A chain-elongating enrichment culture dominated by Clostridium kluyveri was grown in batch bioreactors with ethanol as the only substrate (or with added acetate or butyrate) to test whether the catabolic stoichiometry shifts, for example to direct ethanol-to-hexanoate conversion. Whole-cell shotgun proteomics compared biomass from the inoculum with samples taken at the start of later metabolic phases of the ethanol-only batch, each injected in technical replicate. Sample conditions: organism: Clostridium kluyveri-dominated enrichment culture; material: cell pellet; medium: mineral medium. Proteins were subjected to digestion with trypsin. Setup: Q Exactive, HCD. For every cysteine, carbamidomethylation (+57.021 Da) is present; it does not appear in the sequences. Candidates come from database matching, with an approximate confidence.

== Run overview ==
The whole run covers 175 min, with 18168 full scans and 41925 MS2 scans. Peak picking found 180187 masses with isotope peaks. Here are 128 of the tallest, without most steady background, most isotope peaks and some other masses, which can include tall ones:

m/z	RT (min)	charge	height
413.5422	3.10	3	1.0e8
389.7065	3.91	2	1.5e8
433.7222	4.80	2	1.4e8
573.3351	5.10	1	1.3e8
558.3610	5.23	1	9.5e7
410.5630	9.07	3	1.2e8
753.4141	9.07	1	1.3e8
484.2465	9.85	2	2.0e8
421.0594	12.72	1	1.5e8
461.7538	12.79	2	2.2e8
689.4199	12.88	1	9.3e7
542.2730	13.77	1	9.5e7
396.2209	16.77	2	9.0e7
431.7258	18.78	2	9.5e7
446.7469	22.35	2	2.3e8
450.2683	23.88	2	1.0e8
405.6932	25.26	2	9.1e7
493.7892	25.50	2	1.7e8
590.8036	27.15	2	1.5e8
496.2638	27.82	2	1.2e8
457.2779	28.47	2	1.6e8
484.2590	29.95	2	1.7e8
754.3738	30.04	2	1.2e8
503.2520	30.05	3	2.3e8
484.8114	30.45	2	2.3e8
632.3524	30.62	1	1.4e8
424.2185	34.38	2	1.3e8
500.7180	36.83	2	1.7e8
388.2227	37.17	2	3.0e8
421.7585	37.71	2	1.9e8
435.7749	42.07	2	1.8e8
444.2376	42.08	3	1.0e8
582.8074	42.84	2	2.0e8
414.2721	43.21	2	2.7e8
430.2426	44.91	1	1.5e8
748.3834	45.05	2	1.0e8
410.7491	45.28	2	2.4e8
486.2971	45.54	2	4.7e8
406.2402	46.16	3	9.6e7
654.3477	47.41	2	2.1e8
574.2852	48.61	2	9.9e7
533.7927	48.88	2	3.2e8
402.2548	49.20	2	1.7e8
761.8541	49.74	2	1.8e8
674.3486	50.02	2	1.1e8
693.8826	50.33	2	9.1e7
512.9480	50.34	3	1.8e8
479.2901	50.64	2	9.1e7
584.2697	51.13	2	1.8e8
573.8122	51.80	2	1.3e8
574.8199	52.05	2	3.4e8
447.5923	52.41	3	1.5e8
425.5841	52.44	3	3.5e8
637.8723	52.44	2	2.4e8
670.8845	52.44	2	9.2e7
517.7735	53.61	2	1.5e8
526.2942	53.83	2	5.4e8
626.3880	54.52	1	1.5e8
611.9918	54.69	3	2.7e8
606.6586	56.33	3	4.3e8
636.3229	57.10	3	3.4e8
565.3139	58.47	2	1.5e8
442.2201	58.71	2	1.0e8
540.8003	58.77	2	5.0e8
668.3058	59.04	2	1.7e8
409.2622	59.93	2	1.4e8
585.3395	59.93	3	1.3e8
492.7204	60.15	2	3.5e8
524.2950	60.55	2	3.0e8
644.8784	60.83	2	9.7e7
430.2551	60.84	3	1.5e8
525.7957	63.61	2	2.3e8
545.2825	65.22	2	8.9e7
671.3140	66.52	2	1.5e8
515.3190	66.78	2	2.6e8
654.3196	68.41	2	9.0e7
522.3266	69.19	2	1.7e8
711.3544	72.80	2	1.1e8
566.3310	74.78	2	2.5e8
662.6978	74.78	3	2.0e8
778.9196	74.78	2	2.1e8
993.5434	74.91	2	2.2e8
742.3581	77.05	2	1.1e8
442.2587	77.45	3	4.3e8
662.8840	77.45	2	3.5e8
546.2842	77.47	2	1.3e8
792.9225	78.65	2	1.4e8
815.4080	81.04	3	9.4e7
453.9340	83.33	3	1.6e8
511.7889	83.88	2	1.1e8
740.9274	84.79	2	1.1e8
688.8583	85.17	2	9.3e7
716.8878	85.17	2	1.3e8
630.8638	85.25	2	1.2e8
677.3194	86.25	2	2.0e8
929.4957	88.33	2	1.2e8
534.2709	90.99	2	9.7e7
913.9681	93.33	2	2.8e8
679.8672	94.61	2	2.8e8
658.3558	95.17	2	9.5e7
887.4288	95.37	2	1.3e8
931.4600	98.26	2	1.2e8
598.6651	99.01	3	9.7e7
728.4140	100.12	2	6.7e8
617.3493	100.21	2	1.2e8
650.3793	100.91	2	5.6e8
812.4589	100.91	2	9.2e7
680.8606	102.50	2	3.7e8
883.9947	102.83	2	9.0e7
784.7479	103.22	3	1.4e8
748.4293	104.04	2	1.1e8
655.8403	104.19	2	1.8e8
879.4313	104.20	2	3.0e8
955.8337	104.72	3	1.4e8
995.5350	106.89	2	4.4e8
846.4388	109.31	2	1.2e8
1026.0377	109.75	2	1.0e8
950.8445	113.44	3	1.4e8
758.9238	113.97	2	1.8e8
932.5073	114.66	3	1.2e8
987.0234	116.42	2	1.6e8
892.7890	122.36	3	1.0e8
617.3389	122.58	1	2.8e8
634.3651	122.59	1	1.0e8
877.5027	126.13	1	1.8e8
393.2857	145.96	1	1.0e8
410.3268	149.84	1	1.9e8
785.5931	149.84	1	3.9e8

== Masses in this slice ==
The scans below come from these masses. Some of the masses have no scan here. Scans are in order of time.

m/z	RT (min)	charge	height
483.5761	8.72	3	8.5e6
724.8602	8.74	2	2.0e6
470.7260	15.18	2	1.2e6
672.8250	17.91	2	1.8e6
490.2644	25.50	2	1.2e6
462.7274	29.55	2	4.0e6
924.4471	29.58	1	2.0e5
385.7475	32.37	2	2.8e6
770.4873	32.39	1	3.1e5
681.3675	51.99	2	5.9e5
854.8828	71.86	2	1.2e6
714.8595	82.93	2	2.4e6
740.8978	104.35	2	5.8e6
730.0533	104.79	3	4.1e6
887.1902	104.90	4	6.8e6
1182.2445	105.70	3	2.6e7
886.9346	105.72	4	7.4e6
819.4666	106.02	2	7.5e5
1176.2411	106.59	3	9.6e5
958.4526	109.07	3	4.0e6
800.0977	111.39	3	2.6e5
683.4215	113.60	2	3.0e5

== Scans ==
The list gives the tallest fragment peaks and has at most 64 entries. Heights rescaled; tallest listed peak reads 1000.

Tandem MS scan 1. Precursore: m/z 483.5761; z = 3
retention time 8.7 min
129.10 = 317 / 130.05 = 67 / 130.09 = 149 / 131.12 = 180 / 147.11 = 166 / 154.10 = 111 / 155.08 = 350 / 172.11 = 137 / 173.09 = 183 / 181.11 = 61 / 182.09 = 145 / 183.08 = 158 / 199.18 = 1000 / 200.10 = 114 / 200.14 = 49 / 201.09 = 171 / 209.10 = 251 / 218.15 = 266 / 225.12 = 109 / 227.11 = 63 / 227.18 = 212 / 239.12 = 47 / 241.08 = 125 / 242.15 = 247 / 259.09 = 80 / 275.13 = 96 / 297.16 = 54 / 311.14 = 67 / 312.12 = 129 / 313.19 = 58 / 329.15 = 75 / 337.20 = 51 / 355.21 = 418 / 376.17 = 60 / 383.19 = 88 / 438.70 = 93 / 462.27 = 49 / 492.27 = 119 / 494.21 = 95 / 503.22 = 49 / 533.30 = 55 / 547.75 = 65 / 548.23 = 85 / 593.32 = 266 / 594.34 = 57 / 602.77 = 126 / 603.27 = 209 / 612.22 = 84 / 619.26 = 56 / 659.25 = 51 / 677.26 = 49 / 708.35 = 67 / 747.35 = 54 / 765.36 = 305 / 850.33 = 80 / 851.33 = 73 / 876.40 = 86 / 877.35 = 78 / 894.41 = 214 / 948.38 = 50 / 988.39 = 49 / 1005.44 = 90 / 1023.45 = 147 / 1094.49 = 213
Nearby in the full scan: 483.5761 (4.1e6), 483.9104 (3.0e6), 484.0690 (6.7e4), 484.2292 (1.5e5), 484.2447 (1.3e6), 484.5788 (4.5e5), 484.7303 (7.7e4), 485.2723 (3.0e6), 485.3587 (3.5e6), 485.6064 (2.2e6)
Best hit: ILQAEEGDTHHAK
Match probability: 0.99
Lower-ranked matches: none in contention
Peak assignments: 147.11 -> y1 | 218.15 -> y2 | 355.21 -> y3 | 492.27 -> y4 | 593.32 -> y5 | 297.16 -> y5++ | 708.35 -> y6 | 765.36 -> y7 | 383.19 -> y7++ | 894.41 -> y8 | 1023.45 -> y9 | 1094.49 -> y10 | 547.75 -> y10++ | 227.18 -> b2 | 129.10 -> y1-H2O | 130.09 -> y1-NH3 | 200.14 -> y2-H2O | 337.20 -> y3-H2O | 747.35 -> y7-H2O | 876.40 -> y8-H2O | 438.70 -> y8-H2O++ | 1005.44 -> y9-H2O | 503.22 -> y9-H2O++ | 602.77 -> y11-H2O++ | 603.27 -> y11-NH3++ | 199.18 -> a2 | 172.11 -> int(QA-CO) | 173.09 -> int(AE-CO) | 181.11 -> int(HA-CO) | 183.08 -> int(AE-H2O) | 200.10 -> int(QA) | 201.09 -> int(AE) | 209.10 -> int(HA) | 239.12 -> int(TH) | 241.08 -> int(EE-H2O) | 242.15 -> int(LQ) | 259.09 -> int(EE) | 275.13 -> int(HH) | 311.14 -> int(QAE-H2O) | 313.19 -> int(LQA) | 329.15 -> int(QAE) | 376.17 -> int(THH)

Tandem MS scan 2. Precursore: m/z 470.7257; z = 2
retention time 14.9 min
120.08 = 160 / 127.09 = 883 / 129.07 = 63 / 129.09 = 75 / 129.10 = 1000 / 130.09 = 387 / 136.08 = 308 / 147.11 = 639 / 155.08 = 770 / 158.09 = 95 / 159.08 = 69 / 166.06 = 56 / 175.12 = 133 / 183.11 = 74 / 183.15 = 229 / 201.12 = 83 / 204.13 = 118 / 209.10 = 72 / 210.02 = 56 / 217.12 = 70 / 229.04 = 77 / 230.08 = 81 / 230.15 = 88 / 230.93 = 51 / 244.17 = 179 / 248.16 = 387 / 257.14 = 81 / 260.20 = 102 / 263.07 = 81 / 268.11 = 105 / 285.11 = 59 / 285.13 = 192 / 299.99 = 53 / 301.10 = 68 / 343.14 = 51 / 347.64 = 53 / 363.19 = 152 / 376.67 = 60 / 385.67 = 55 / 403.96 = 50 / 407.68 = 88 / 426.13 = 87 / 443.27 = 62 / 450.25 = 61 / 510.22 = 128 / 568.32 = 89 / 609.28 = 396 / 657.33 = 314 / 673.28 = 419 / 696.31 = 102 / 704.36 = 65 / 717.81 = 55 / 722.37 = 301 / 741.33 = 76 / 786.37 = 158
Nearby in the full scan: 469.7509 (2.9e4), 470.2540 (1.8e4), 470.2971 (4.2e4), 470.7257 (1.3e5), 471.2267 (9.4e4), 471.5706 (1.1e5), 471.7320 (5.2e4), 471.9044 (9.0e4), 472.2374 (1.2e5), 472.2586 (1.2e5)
Best hit: GPIYM[Oxidation]DTK
Match probability: 0.99
Lower-ranked matches: none in contention
Peak assignments: 147.11 -> y1 | 248.16 -> y2 | 363.19 -> y3 | 510.22 -> y4 | 673.28 -> y5 | 786.37 -> y6 | 155.08 -> b2 | 129.10 -> y1-H2O | 130.09 -> y1-NH3 | 230.15 -> y2-H2O | 722.37 -> y6-CH4SO | 127.09 -> a2 | 426.13 -> int(YM[Oxidation]D) | 136.08 -> Imm-Y

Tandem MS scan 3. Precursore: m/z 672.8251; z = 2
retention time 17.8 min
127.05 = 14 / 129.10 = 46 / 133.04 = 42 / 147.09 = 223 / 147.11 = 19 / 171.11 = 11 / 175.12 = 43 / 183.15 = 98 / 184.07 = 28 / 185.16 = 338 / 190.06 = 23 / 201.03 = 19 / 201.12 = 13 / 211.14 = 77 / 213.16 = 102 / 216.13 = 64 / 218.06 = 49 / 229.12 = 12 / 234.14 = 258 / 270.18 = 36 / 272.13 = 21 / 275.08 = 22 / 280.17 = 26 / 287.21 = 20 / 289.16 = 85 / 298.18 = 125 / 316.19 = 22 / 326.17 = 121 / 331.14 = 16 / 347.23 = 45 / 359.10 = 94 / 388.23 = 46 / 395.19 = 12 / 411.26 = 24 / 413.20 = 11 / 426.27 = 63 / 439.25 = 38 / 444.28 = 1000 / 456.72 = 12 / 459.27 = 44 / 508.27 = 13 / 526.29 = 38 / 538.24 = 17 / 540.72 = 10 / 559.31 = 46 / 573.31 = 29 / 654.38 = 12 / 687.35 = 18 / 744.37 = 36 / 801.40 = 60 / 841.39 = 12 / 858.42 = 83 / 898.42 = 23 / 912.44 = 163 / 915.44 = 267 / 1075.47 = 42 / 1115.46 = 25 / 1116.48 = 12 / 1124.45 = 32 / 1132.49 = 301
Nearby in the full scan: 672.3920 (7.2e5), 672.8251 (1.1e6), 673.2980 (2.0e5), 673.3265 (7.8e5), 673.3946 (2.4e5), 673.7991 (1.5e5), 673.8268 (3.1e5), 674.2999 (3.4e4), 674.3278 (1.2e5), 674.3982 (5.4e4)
Best hit: VIGCGGGGNNAVNR
Match probability: 0.99
Lower-ranked matches: none in contention
Peak assignments: 175.12 -> y1 | 289.16 -> y2 | 388.23 -> y3 | 459.27 -> y4 | 573.31 -> y5 | 687.35 -> y6 | 744.37 -> y7 | 801.40 -> y8 | 858.42 -> y9 | 915.44 -> y10 | 1075.47 -> y11 | 538.24 -> y11++ | 1132.49 -> y12 | 213.16 -> b2 | 270.18 -> b3 | 272.13 -> y2-NH3 | 841.39 -> y9-NH3 | 898.42 -> y10-NH3 | 1115.46 -> y12-NH3 | 185.16 -> a2 | 275.08 -> int(GCG) | 331.14 -> int(IGC) | 133.04 -> Imm-C(cam)

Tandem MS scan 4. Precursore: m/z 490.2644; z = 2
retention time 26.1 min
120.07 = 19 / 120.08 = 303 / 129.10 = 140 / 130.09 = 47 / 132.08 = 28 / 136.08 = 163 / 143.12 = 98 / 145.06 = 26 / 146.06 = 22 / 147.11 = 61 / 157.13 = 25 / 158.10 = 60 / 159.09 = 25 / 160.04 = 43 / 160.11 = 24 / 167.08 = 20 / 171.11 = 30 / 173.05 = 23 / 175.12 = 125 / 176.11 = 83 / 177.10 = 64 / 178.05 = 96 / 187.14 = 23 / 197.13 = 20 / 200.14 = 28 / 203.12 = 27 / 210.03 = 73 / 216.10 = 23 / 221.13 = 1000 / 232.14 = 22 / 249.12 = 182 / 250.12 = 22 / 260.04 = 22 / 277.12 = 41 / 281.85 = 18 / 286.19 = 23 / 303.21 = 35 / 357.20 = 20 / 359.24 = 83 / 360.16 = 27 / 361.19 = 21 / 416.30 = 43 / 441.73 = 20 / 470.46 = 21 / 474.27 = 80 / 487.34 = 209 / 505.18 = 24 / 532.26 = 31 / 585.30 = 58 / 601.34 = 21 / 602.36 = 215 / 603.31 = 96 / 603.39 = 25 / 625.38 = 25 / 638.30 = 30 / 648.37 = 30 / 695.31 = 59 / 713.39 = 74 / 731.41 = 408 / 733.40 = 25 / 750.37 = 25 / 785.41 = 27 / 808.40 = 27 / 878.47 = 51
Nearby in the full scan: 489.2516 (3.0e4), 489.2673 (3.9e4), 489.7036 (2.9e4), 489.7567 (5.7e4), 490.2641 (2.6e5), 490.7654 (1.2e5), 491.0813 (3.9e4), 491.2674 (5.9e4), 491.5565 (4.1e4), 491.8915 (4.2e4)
Best hit: TFEDAIRK
Match probability: 0.99
Lower-ranked matches: none in contention
Peak assignments: 147.11 -> y1 | 303.21 -> y2 | 416.30 -> y3 | 487.34 -> y4 | 602.36 -> y5 | 731.41 -> y6 | 878.47 -> y7 | 249.12 -> b2 | 129.10 -> y1-H2O | 130.09 -> y1-NH3 | 286.19 -> y2-NH3 | 713.39 -> y6-H2O | 357.20 -> y6-H2O++ | 360.16 -> b3-H2O | 221.13 -> a2 | 277.12 -> int(FE) | 120.08 -> Imm-F

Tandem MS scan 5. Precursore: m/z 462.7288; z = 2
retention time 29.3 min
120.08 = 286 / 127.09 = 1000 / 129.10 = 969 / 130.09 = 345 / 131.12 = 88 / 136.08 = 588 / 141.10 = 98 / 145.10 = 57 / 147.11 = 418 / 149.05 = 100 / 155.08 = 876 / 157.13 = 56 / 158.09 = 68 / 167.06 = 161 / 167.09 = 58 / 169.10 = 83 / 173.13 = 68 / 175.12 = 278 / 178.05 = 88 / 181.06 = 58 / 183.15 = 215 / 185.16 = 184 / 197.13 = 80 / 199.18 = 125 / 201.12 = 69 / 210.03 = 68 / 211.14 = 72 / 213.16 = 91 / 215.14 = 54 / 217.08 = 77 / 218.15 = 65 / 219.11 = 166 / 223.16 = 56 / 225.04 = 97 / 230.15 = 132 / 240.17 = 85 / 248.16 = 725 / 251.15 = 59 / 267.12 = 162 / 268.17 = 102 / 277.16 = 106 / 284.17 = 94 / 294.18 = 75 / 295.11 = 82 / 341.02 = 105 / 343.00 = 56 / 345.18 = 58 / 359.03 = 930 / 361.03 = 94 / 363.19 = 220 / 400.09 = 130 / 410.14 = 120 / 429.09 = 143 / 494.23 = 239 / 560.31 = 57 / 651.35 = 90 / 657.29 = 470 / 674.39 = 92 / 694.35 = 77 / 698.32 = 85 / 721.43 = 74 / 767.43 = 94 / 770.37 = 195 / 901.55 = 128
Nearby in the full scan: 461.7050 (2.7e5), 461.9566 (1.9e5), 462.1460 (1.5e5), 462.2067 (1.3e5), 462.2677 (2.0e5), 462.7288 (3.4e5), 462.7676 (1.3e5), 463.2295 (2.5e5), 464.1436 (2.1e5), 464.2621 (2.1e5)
Compared with scan 2, this peptide measures about 15.99 Da lighter. The peaks in common include scan 2's b2, y1, y2 and y3. Shifted by that mass: that scan's y4 to 494.23, y5 to 657.29, y6 to 770.37.
Best hit: GPIYMDTK
Match probability: 0.99
Lower-ranked matches: none in contention
Peak assignments: 147.11 -> y1 | 248.16 -> y2 | 363.19 -> y3 | 494.23 -> y4 | 657.29 -> y5 | 770.37 -> y6 | 155.08 -> b2 | 268.17 -> b3 | 129.10 -> y1-H2O | 130.09 -> y1-NH3 | 230.15 -> y2-H2O | 345.18 -> y3-H2O | 127.09 -> a2 | 240.17 -> a3 | 183.15 -> int(PI-CO) | 211.14 -> int(PI) | 217.08 -> int(DT) | 267.12 -> int(YM-CO) | 277.16 -> int(IY) | 295.11 -> int(YM) | 410.14 -> int(YMD) | 136.08 -> Imm-Y

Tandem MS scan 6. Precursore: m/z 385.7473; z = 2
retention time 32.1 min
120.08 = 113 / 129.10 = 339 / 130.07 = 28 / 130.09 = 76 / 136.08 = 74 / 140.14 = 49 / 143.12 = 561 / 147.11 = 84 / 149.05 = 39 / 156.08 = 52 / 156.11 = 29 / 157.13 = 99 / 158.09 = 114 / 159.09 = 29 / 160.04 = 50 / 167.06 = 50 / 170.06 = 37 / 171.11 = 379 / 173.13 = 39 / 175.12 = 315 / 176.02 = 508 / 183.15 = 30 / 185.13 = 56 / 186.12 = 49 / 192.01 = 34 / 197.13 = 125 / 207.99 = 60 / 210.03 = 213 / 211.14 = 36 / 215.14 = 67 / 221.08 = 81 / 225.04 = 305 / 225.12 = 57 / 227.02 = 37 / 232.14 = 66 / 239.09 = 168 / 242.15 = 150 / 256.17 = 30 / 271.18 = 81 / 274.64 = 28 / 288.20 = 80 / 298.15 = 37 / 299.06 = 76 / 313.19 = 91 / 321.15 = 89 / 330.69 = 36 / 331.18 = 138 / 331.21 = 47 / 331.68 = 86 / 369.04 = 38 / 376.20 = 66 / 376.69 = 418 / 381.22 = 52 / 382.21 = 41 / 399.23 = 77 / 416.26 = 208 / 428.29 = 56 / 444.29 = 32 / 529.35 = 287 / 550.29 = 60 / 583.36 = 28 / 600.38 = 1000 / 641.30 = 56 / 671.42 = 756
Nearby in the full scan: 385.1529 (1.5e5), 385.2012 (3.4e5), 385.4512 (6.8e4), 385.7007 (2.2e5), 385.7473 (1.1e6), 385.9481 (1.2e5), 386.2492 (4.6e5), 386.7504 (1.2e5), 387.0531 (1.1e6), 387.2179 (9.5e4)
Best hit: VAALQLR
Match probability: 0.99
Lower-ranked matches: none in contention
Peak assignments: 175.12 -> y1 | 288.20 -> y2 | 416.26 -> y3 | 529.35 -> y4 | 600.38 -> y5 | 671.42 -> y6 | 171.11 -> b2 | 242.15 -> b3 | 158.09 -> y1-NH3 | 271.18 -> y2-NH3 | 399.23 -> y3-NH3 | 583.36 -> y5-NH3 | 143.12 -> a2 | 157.13 -> int(AL-CO) | 185.13 -> int(AL) | 256.17 -> int(AAL) | 313.19 -> int(ALQ)

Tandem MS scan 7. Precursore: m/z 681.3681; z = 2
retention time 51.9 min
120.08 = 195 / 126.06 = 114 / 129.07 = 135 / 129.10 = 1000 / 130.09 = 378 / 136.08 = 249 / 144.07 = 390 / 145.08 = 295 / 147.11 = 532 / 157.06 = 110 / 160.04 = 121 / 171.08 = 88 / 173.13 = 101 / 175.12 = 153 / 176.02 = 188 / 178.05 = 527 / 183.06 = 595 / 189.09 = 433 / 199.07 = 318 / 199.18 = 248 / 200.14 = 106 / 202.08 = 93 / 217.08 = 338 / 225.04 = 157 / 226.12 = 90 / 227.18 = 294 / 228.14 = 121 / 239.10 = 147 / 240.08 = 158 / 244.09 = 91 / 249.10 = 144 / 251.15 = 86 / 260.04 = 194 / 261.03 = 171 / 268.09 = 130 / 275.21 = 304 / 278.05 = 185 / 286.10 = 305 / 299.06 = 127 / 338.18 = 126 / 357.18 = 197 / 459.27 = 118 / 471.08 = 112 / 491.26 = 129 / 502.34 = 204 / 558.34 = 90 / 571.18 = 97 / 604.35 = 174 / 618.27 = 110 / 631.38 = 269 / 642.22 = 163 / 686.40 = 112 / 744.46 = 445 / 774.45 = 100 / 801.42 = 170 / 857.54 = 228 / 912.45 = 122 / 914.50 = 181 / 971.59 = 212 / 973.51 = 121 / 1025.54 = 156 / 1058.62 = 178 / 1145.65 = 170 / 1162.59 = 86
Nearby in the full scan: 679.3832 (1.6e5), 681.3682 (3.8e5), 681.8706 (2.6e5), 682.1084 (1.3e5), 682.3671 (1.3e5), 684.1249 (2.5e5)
Best hit: DTSSNLLENIKK
Match probability: 0.99
Lower-ranked matches: none in contention
Peak assignments: 147.11 -> y1 | 275.21 -> y2 | 502.34 -> y4 | 631.38 -> y5 | 744.46 -> y6 | 857.54 -> y7 | 971.59 -> y8 | 1058.62 -> y9 | 1145.65 -> y10 | 217.08 -> b2 | 618.27 -> b6 | 129.10 -> y1-H2O | 130.09 -> y1-NH3 | 199.07 -> b2-H2O | 286.10 -> b3-H2O | 189.09 -> a2 | 357.18 -> int(LEN)

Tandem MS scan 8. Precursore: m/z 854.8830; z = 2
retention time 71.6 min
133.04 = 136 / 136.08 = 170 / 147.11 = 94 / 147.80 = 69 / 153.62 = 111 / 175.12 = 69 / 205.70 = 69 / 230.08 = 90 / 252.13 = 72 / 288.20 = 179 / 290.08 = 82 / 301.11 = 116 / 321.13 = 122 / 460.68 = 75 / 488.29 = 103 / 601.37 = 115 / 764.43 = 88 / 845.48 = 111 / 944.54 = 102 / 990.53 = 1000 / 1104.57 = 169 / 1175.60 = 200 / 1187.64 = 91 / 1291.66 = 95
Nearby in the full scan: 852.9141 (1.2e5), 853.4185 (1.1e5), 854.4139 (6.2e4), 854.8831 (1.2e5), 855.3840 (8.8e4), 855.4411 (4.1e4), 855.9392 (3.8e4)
Best hit: SGCNDANPEYIAELR
Match probability: 0.99
Lower-ranked matches: none in contention
Peak assignments: 175.12 -> y1 | 288.20 -> y2 | 488.29 -> y4 | 601.37 -> y5 | 764.43 -> y6 | 990.53 -> y8 | 1104.57 -> y9 | 1175.60 -> y10 | 230.08 -> int(ND) | 133.04 -> Imm-C(cam) | 136.08 -> Imm-Y

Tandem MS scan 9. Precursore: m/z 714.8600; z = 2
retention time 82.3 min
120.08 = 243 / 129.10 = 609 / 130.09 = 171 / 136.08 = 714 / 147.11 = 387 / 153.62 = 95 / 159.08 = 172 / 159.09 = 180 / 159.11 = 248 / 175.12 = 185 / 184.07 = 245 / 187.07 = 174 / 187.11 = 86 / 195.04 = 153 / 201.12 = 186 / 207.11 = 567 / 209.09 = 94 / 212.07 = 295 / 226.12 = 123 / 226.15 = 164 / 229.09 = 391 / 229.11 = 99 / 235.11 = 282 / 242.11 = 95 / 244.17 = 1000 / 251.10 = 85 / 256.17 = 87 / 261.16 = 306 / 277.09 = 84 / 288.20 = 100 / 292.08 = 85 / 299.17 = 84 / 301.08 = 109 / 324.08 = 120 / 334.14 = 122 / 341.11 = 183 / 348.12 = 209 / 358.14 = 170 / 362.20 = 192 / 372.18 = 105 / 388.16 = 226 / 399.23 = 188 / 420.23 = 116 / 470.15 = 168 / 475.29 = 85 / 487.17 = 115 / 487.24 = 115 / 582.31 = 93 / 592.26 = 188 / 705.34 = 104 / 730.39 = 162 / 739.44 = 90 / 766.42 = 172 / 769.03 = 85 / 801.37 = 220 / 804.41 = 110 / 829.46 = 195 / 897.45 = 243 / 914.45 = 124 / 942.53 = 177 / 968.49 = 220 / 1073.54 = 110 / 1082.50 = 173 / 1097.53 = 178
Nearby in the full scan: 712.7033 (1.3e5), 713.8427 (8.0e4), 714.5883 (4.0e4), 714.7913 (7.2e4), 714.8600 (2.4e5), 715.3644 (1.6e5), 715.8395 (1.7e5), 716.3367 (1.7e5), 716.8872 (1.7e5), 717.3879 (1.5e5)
Best hit: NNEELVNSWVPK
Match probability: 0.99
Lower-ranked matches: none in contention
Peak assignments: 147.11 -> y1 | 244.17 -> y2 | 730.39 -> y6 | 829.46 -> y7 | 942.53 -> y8 | 229.09 -> b2 | 358.14 -> b3 | 487.17 -> b4 | 129.10 -> y1-H2O | 130.09 -> y1-NH3 | 226.15 -> y2-H2O | 212.07 -> b2-NH3 | 341.11 -> b3-NH3 | 470.15 -> b4-NH3 | 388.16 -> int(NSW) | 159.09 -> Imm-W

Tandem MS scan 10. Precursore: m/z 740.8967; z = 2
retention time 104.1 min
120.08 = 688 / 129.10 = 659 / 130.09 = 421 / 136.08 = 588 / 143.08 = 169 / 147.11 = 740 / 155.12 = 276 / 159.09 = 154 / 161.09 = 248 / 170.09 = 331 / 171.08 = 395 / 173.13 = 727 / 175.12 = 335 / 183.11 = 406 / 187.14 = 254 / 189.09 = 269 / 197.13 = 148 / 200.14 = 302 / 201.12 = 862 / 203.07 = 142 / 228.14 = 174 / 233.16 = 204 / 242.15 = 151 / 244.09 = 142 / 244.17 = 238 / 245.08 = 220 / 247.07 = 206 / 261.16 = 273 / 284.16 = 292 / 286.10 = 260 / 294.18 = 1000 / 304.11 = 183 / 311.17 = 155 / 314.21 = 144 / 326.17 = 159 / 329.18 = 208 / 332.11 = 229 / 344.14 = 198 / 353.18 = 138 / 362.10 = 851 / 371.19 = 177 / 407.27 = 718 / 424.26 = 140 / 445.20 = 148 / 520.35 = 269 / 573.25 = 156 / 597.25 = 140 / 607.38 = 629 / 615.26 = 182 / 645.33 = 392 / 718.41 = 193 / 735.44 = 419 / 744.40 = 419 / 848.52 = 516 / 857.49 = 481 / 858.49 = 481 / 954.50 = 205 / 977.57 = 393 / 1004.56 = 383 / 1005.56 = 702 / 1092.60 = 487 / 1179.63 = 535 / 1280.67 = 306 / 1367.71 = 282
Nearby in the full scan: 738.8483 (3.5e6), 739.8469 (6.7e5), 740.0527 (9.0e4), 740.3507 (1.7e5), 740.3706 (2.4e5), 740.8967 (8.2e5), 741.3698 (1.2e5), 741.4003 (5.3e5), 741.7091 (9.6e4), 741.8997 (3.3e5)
Best hit: ISTSDELQSIIFK
Match probability: 0.99
Lower-ranked matches: none in contention
Peak assignments: 147.11 -> y1 | 294.18 -> y2 | 407.27 -> y3 | 520.35 -> y4 | 607.38 -> y5 | 735.44 -> y6 | 848.52 -> y7 | 977.57 -> y8 | 1092.60 -> y9 | 1179.63 -> y10 | 1280.67 -> y11 | 1367.71 -> y12 | 201.12 -> b2 | 129.10 -> y1-H2O | 130.09 -> y1-NH3 | 718.41 -> y6-NH3 | 183.11 -> b2-H2O | 284.16 -> b3-H2O | 371.19 -> b4-H2O | 615.26 -> b6-H2O | 173.13 -> a2 | 161.09 -> int(ST-CO) | 171.08 -> int(ST-H2O) | 189.09 -> int(ST) | 203.07 -> int(SD) | 233.16 -> int(IF-CO) | 242.15 -> int(LQ) | 245.08 -> int(DE) | 261.16 -> int(IF) | 286.10 -> int(TSD-H2O) | 304.11 -> int(TSD) | 311.17 -> int(LQS-H2O) | 314.21 -> int(SII) | 329.18 -> int(LQS) | 332.11 -> int(SDE) | 120.08 -> Imm-F

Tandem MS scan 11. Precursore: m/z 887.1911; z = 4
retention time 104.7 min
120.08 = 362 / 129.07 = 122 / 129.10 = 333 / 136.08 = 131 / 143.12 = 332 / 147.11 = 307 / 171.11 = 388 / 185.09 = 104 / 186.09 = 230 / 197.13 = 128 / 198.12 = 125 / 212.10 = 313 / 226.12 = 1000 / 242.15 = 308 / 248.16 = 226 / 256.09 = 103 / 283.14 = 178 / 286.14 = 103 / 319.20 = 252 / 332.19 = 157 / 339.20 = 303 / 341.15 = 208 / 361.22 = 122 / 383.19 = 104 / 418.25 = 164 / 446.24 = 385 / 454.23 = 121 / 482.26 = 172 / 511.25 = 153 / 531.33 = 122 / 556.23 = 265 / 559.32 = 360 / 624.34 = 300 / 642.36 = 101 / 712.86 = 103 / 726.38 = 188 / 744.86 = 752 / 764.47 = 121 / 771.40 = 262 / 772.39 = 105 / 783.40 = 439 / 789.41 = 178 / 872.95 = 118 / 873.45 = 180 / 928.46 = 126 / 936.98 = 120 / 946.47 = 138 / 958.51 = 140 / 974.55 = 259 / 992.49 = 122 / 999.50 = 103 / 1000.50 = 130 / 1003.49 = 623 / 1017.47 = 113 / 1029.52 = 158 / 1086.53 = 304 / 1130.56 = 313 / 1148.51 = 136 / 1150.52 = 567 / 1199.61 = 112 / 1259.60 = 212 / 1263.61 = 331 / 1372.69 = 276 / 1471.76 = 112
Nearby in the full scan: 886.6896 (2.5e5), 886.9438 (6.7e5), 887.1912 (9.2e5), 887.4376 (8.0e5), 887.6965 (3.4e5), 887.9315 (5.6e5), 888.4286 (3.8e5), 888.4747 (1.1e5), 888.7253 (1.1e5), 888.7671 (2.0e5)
Best hit: LGAFGLTEPNAGTDAAGQQTTAVLEGDHYVLNGQK isolated at M+2
Match probability: 0.98
Lower-ranked matches: none in contention
Peak assignments: 147.11 -> y1 | 332.19 -> y3 | 958.51 -> y8 | 1130.56 -> y10 | 1259.60 -> y11 | 1372.69 -> y12 | 1471.76 -> y13 | 872.95 -> y16++ | 936.98 -> y17++ | 1029.52 -> y19++ | 171.11 -> b2 | 242.15 -> b3 | 446.24 -> b5 | 559.32 -> b6 | 789.41 -> b8 | 129.10 -> y1-H2O | 928.46 -> y17-NH3++ | 992.49 -> y18-NH3++ | 1263.61 -> y25-H2O++ | 642.36 -> b7-H2O | 771.40 -> b8-H2O | 143.12 -> a2 | 418.25 -> a5 | 531.33 -> a6 | 283.14 -> int(PNA) | 341.15 -> int(EPN) | 556.23 -> int(PNAGTD) | 120.08 -> Imm-F | 136.08 -> Imm-Y | 873.45 -> y16++ isotope

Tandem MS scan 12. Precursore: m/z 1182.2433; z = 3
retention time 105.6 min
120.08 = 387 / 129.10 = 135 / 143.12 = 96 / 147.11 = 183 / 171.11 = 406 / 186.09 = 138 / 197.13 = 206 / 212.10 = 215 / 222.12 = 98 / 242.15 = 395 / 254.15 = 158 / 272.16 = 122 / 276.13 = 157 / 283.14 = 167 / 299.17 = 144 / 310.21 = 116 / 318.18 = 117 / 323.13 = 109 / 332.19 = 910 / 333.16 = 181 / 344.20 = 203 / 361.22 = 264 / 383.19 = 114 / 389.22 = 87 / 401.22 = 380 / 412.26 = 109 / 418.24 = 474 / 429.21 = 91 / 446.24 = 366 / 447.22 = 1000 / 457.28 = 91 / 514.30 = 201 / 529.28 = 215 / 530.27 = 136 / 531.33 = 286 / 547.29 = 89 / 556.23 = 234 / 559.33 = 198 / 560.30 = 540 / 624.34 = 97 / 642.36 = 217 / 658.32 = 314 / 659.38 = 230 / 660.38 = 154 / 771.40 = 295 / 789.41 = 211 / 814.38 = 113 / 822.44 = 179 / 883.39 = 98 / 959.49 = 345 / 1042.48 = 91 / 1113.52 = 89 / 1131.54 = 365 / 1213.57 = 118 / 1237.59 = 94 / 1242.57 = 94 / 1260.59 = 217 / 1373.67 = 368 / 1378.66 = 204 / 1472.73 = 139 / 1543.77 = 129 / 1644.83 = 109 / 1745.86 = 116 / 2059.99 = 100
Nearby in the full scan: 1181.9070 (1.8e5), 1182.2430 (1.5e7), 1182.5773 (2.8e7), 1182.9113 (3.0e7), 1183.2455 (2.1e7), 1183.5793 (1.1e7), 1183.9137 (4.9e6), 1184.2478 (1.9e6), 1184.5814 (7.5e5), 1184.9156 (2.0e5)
Best hit: LGAFGLTEPNAGTDAAGQQTTAVLEGDHYVLN[Deamidated]GQK
Match probability: 0.99
Lower-ranked matches: none in contention
Peak assignments: 147.11 -> y1 | 332.19 -> y3 | 447.22 -> y4 | 560.30 -> y5 | 659.38 -> y6 | 822.44 -> y7 | 959.49 -> y8 | 1131.54 -> y10 | 1260.59 -> y11 | 1373.67 -> y12 | 1472.73 -> y13 | 1644.83 -> y15 | 1745.86 -> y16 | 1237.59 -> y24++ | 1378.66 -> y27++ | 171.11 -> b2 | 242.15 -> b3 | 389.22 -> b4 | 446.24 -> b5 | 559.33 -> b6 | 660.38 -> b7 | 789.41 -> b8 | 129.10 -> y1-H2O | 429.21 -> y4-H2O | 1242.57 -> y11-H2O | 642.36 -> b7-H2O | 771.40 -> b8-H2O | 143.12 -> a2 | 361.22 -> a4 | 418.24 -> a5 | 531.33 -> a6 | 186.09 -> int(NA) | 212.10 -> int(PN) | 254.15 -> int(GLT-H2O) | 272.16 -> int(GLT) | 276.13 -> int(GAF) | 283.14 -> int(PNA) | 318.18 -> int(FGL) | 333.16 -> int(GAFG) | 556.23 -> int(PNAGTD) | 120.08 -> Imm-F

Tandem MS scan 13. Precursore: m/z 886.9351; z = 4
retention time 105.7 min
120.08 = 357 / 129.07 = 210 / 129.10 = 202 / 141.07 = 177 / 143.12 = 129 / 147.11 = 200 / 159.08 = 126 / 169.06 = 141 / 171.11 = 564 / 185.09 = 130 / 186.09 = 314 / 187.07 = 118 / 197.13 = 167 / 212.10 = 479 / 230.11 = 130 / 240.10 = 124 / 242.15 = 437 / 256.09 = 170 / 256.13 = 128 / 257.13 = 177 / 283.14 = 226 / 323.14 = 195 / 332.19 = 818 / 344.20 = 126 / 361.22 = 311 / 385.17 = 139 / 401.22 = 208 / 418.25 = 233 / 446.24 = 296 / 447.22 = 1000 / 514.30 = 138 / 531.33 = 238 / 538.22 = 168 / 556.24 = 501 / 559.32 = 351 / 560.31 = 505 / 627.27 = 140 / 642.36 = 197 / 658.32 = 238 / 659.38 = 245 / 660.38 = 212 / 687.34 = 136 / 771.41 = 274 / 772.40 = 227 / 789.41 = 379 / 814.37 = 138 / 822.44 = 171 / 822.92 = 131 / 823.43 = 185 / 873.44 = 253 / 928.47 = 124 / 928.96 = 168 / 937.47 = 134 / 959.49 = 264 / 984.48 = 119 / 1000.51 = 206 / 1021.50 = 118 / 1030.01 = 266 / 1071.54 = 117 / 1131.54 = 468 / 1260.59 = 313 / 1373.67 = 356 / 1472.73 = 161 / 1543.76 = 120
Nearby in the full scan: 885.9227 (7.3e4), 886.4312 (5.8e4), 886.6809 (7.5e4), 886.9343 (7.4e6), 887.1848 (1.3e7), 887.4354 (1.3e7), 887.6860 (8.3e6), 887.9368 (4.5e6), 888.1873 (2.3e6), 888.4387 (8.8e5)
Same neutral mass as scan 12, in a different charge state and at about the same time. Recurring here: scan 12's y4, y5, y7, y8, y10, y11, y12 and y13.
Best hit: LGAFGLTEPNAGTDAAGQQTTAVLEGDHYVLN[Deamidated]GQK
Match probability: 0.99
Lower-ranked matches: none in contention
Peak assignments: 147.11 -> y1 | 332.19 -> y3 | 447.22 -> y4 | 560.31 -> y5 | 822.44 -> y7 | 959.49 -> y8 | 1131.54 -> y10 | 1260.59 -> y11 | 1373.67 -> y12 | 687.34 -> y12++ | 1472.73 -> y13 | 772.40 -> y14++ | 822.92 -> y15++ | 873.44 -> y16++ | 937.47 -> y17++ | 1030.01 -> y19++ | 171.11 -> b2 | 242.15 -> b3 | 446.24 -> b5 | 559.32 -> b6 | 660.38 -> b7 | 789.41 -> b8 | 1000.51 -> b10 | 1071.54 -> b11 | 129.10 -> y1-H2O | 928.47 -> y17-H2O++ | 928.96 -> y17-NH3++ | 1021.50 -> y19-NH3++ | 642.36 -> b7-H2O | 771.41 -> b8-H2O | 143.12 -> a2 | 418.25 -> a5 | 531.33 -> a6 | 129.07 -> int(GA) | 141.07 -> int(GT-H2O) | 159.08 -> int(GT) | 186.09 -> int(NA) | 187.07 -> int(DA) | 212.10 -> int(PN) | 230.11 -> int(QT) | 257.13 -> int(QQ) | 283.14 -> int(PNA) | 556.24 -> int(PNAGTD) | 120.08 -> Imm-F

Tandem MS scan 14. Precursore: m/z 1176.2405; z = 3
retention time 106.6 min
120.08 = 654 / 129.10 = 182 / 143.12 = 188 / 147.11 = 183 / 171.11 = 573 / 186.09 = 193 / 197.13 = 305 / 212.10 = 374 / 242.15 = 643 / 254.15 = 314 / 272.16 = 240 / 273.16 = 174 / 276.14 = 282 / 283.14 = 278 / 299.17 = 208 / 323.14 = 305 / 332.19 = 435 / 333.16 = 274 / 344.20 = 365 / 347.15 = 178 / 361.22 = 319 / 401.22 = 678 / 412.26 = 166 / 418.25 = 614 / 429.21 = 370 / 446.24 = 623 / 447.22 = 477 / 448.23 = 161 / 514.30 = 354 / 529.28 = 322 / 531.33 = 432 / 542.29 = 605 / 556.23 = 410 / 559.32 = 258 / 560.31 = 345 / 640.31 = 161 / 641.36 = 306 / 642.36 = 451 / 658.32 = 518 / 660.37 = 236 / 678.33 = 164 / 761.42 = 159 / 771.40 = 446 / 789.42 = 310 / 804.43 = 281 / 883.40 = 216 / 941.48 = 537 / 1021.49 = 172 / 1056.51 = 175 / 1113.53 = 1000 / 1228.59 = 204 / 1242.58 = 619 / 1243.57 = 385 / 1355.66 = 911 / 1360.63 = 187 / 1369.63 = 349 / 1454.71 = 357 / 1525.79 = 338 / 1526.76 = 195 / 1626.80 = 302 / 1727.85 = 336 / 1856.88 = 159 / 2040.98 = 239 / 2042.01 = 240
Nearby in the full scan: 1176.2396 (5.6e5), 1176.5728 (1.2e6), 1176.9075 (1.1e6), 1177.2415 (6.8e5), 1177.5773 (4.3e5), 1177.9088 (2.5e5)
Compared with scan 12, the neutral mass is about 18.01 Da lighter. The peaks in common include that scan's b2, b3, b5, b6, b7, b8, y1 and y3. Moved by the same mass: that scan's y4 to 429.21, y5 to 542.29, y6 to 641.36, y7 to 804.43, y8 to 941.48.
Best hit: LGAFGLTEPNAGTDAAGQQTTAVLEGDHYVLN[Ammonia-loss]GQK
Match probability: 0.75
Lower-ranked matches: anything else [0.25]
Peak assignments: 147.11 -> y1 | 332.19 -> y3 | 429.21 -> y4 | 542.29 -> y5 | 641.36 -> y6 | 804.43 -> y7 | 941.48 -> y8 | 1056.51 -> y9 | 1113.53 -> y10 | 1242.58 -> y11 | 1355.66 -> y12 | 678.33 -> y12++ | 1454.71 -> y13 | 1525.79 -> y14 | 1626.80 -> y15 | 1727.85 -> y16 | 2040.98 -> y19 | 1228.59 -> y24++ | 1369.63 -> y27++ | 171.11 -> b2 | 242.15 -> b3 | 446.24 -> b5 | 559.32 -> b6 | 660.37 -> b7 | 789.42 -> b8 | 129.10 -> y1-H2O | 1360.63 -> y27-H2O++ | 642.36 -> b7-H2O | 771.40 -> b8-H2O | 143.12 -> a2 | 418.25 -> a5 | 531.33 -> a6 | 761.42 -> a8 | 186.09 -> int(NA) | 212.10 -> int(PN) | 254.15 -> int(GLT-H2O) | 272.16 -> int(GLT) | 276.14 -> int(GAF) | 283.14 -> int(PNA) | 333.16 -> int(GAFG) | 120.08 -> Imm-F

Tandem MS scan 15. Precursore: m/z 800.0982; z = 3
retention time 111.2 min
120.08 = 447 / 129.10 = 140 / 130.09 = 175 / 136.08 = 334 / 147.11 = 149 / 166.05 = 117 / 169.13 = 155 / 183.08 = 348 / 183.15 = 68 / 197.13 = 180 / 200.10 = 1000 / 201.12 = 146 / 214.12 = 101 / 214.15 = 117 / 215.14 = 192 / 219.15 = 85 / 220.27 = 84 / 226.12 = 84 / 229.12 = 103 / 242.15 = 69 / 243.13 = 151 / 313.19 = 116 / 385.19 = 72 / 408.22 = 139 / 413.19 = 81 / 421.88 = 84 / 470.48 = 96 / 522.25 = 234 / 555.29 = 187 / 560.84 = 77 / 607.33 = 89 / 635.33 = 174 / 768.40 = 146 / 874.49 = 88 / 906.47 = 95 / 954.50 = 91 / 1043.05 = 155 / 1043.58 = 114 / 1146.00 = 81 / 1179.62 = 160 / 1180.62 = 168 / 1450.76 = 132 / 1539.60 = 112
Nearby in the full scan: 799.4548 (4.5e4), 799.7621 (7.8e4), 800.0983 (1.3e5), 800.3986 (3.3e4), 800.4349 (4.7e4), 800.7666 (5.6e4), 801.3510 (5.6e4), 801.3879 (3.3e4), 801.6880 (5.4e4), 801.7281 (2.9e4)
Best hit: AQIPVMGHIGLTPQSVNVFGGFK isolated at M+1
Match probability: 0.90
Lower-ranked matches: none in contention
Peak assignments: 147.11 -> y1 | 408.22 -> y4 | 555.29 -> y5 | 768.40 -> y7 | 954.50 -> y9 | 1179.62 -> y11 | 1450.76 -> y14 | 1043.05 -> y20++ | 200.10 -> b2 | 313.19 -> b3 | 129.10 -> y1-H2O | 130.09 -> y1-NH3 | 183.08 -> b2-NH3 | 169.13 -> int(PV-CO) | 197.13 -> int(PV) | 214.12 -> int(VN) | 214.15 -> int(QI-CO) | 215.14 -> int(LT) | 226.12 -> int(PQ) | 242.15 -> int(QI) | 385.19 -> int(PVMG) | 522.25 -> int(PVMGH) | 635.33 -> int(PVMGHI) | 120.08 -> Imm-F | 1180.62 -> y11 isotope

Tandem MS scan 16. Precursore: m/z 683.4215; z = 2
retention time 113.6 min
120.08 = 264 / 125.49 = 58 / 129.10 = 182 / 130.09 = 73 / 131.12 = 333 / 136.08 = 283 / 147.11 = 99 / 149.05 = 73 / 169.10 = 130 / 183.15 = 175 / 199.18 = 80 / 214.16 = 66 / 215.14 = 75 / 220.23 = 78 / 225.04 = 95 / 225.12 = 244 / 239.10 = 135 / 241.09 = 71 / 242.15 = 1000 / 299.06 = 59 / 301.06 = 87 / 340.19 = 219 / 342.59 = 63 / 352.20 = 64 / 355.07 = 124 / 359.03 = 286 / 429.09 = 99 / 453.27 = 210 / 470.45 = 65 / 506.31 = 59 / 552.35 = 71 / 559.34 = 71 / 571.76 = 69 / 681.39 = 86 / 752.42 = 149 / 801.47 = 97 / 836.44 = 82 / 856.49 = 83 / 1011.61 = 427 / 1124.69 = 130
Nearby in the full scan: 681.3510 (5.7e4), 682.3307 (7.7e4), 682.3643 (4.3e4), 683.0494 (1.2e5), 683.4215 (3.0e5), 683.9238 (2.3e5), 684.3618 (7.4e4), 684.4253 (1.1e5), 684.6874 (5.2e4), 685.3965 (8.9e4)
Best hit: LQLPIEIVEAIK
Match probability: 0.90
Lower-ranked matches: none in contention
Peak assignments: 147.11 -> y1 | 559.34 -> y5 | 801.47 -> y7 | 1011.61 -> y9 | 506.31 -> y9++ | 1124.69 -> y10 | 242.15 -> b2 | 129.10 -> y1-H2O | 130.09 -> y1-NH3 | 225.12 -> b2-NH3 | 214.16 -> a2 | 340.19 -> int(PIE) | 453.27 -> int(LPIE)

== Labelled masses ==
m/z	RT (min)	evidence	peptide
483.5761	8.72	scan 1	ILQAEEGDTHHAK
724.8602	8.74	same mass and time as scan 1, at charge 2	ILQAEEGDTHHAK
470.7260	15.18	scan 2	GPIYM[Oxidation]DTK
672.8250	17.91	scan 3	VIGCGGGGNNAVNR
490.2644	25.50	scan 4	TFEDAIRK
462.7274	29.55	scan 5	GPIYMDTK
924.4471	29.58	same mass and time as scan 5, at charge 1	GPIYMDTK
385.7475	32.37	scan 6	VAALQLR
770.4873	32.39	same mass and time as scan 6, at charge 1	VAALQLR
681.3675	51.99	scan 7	DTSSNLLENIKK
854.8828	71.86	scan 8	SGCNDANPEYIAELR
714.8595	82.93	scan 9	NNEELVNSWVPK
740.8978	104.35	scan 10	ISTSDELQSIIFK
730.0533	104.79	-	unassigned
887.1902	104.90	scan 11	LGAFGLTEPNAGTDAAGQQTTAVLEGDHYVLNGQK isolated at M+2
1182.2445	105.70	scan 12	LGAFGLTEPNAGTDAAGQQTTAVLEGDHYVLN[Deamidated]GQK
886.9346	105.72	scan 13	LGAFGLTEPNAGTDAAGQQTTAVLEGDHYVLN[Deamidated]GQK
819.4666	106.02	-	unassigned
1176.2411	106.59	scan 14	LGAFGLTEPNAGTDAAGQQTTAVLEGDHYVLN[Ammonia-loss]GQK (uncertain)
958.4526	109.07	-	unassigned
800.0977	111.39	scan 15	AQIPVMGHIGLTPQSVNVFGGFK isolated at M+1
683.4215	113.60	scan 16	LQLPIEIVEAIK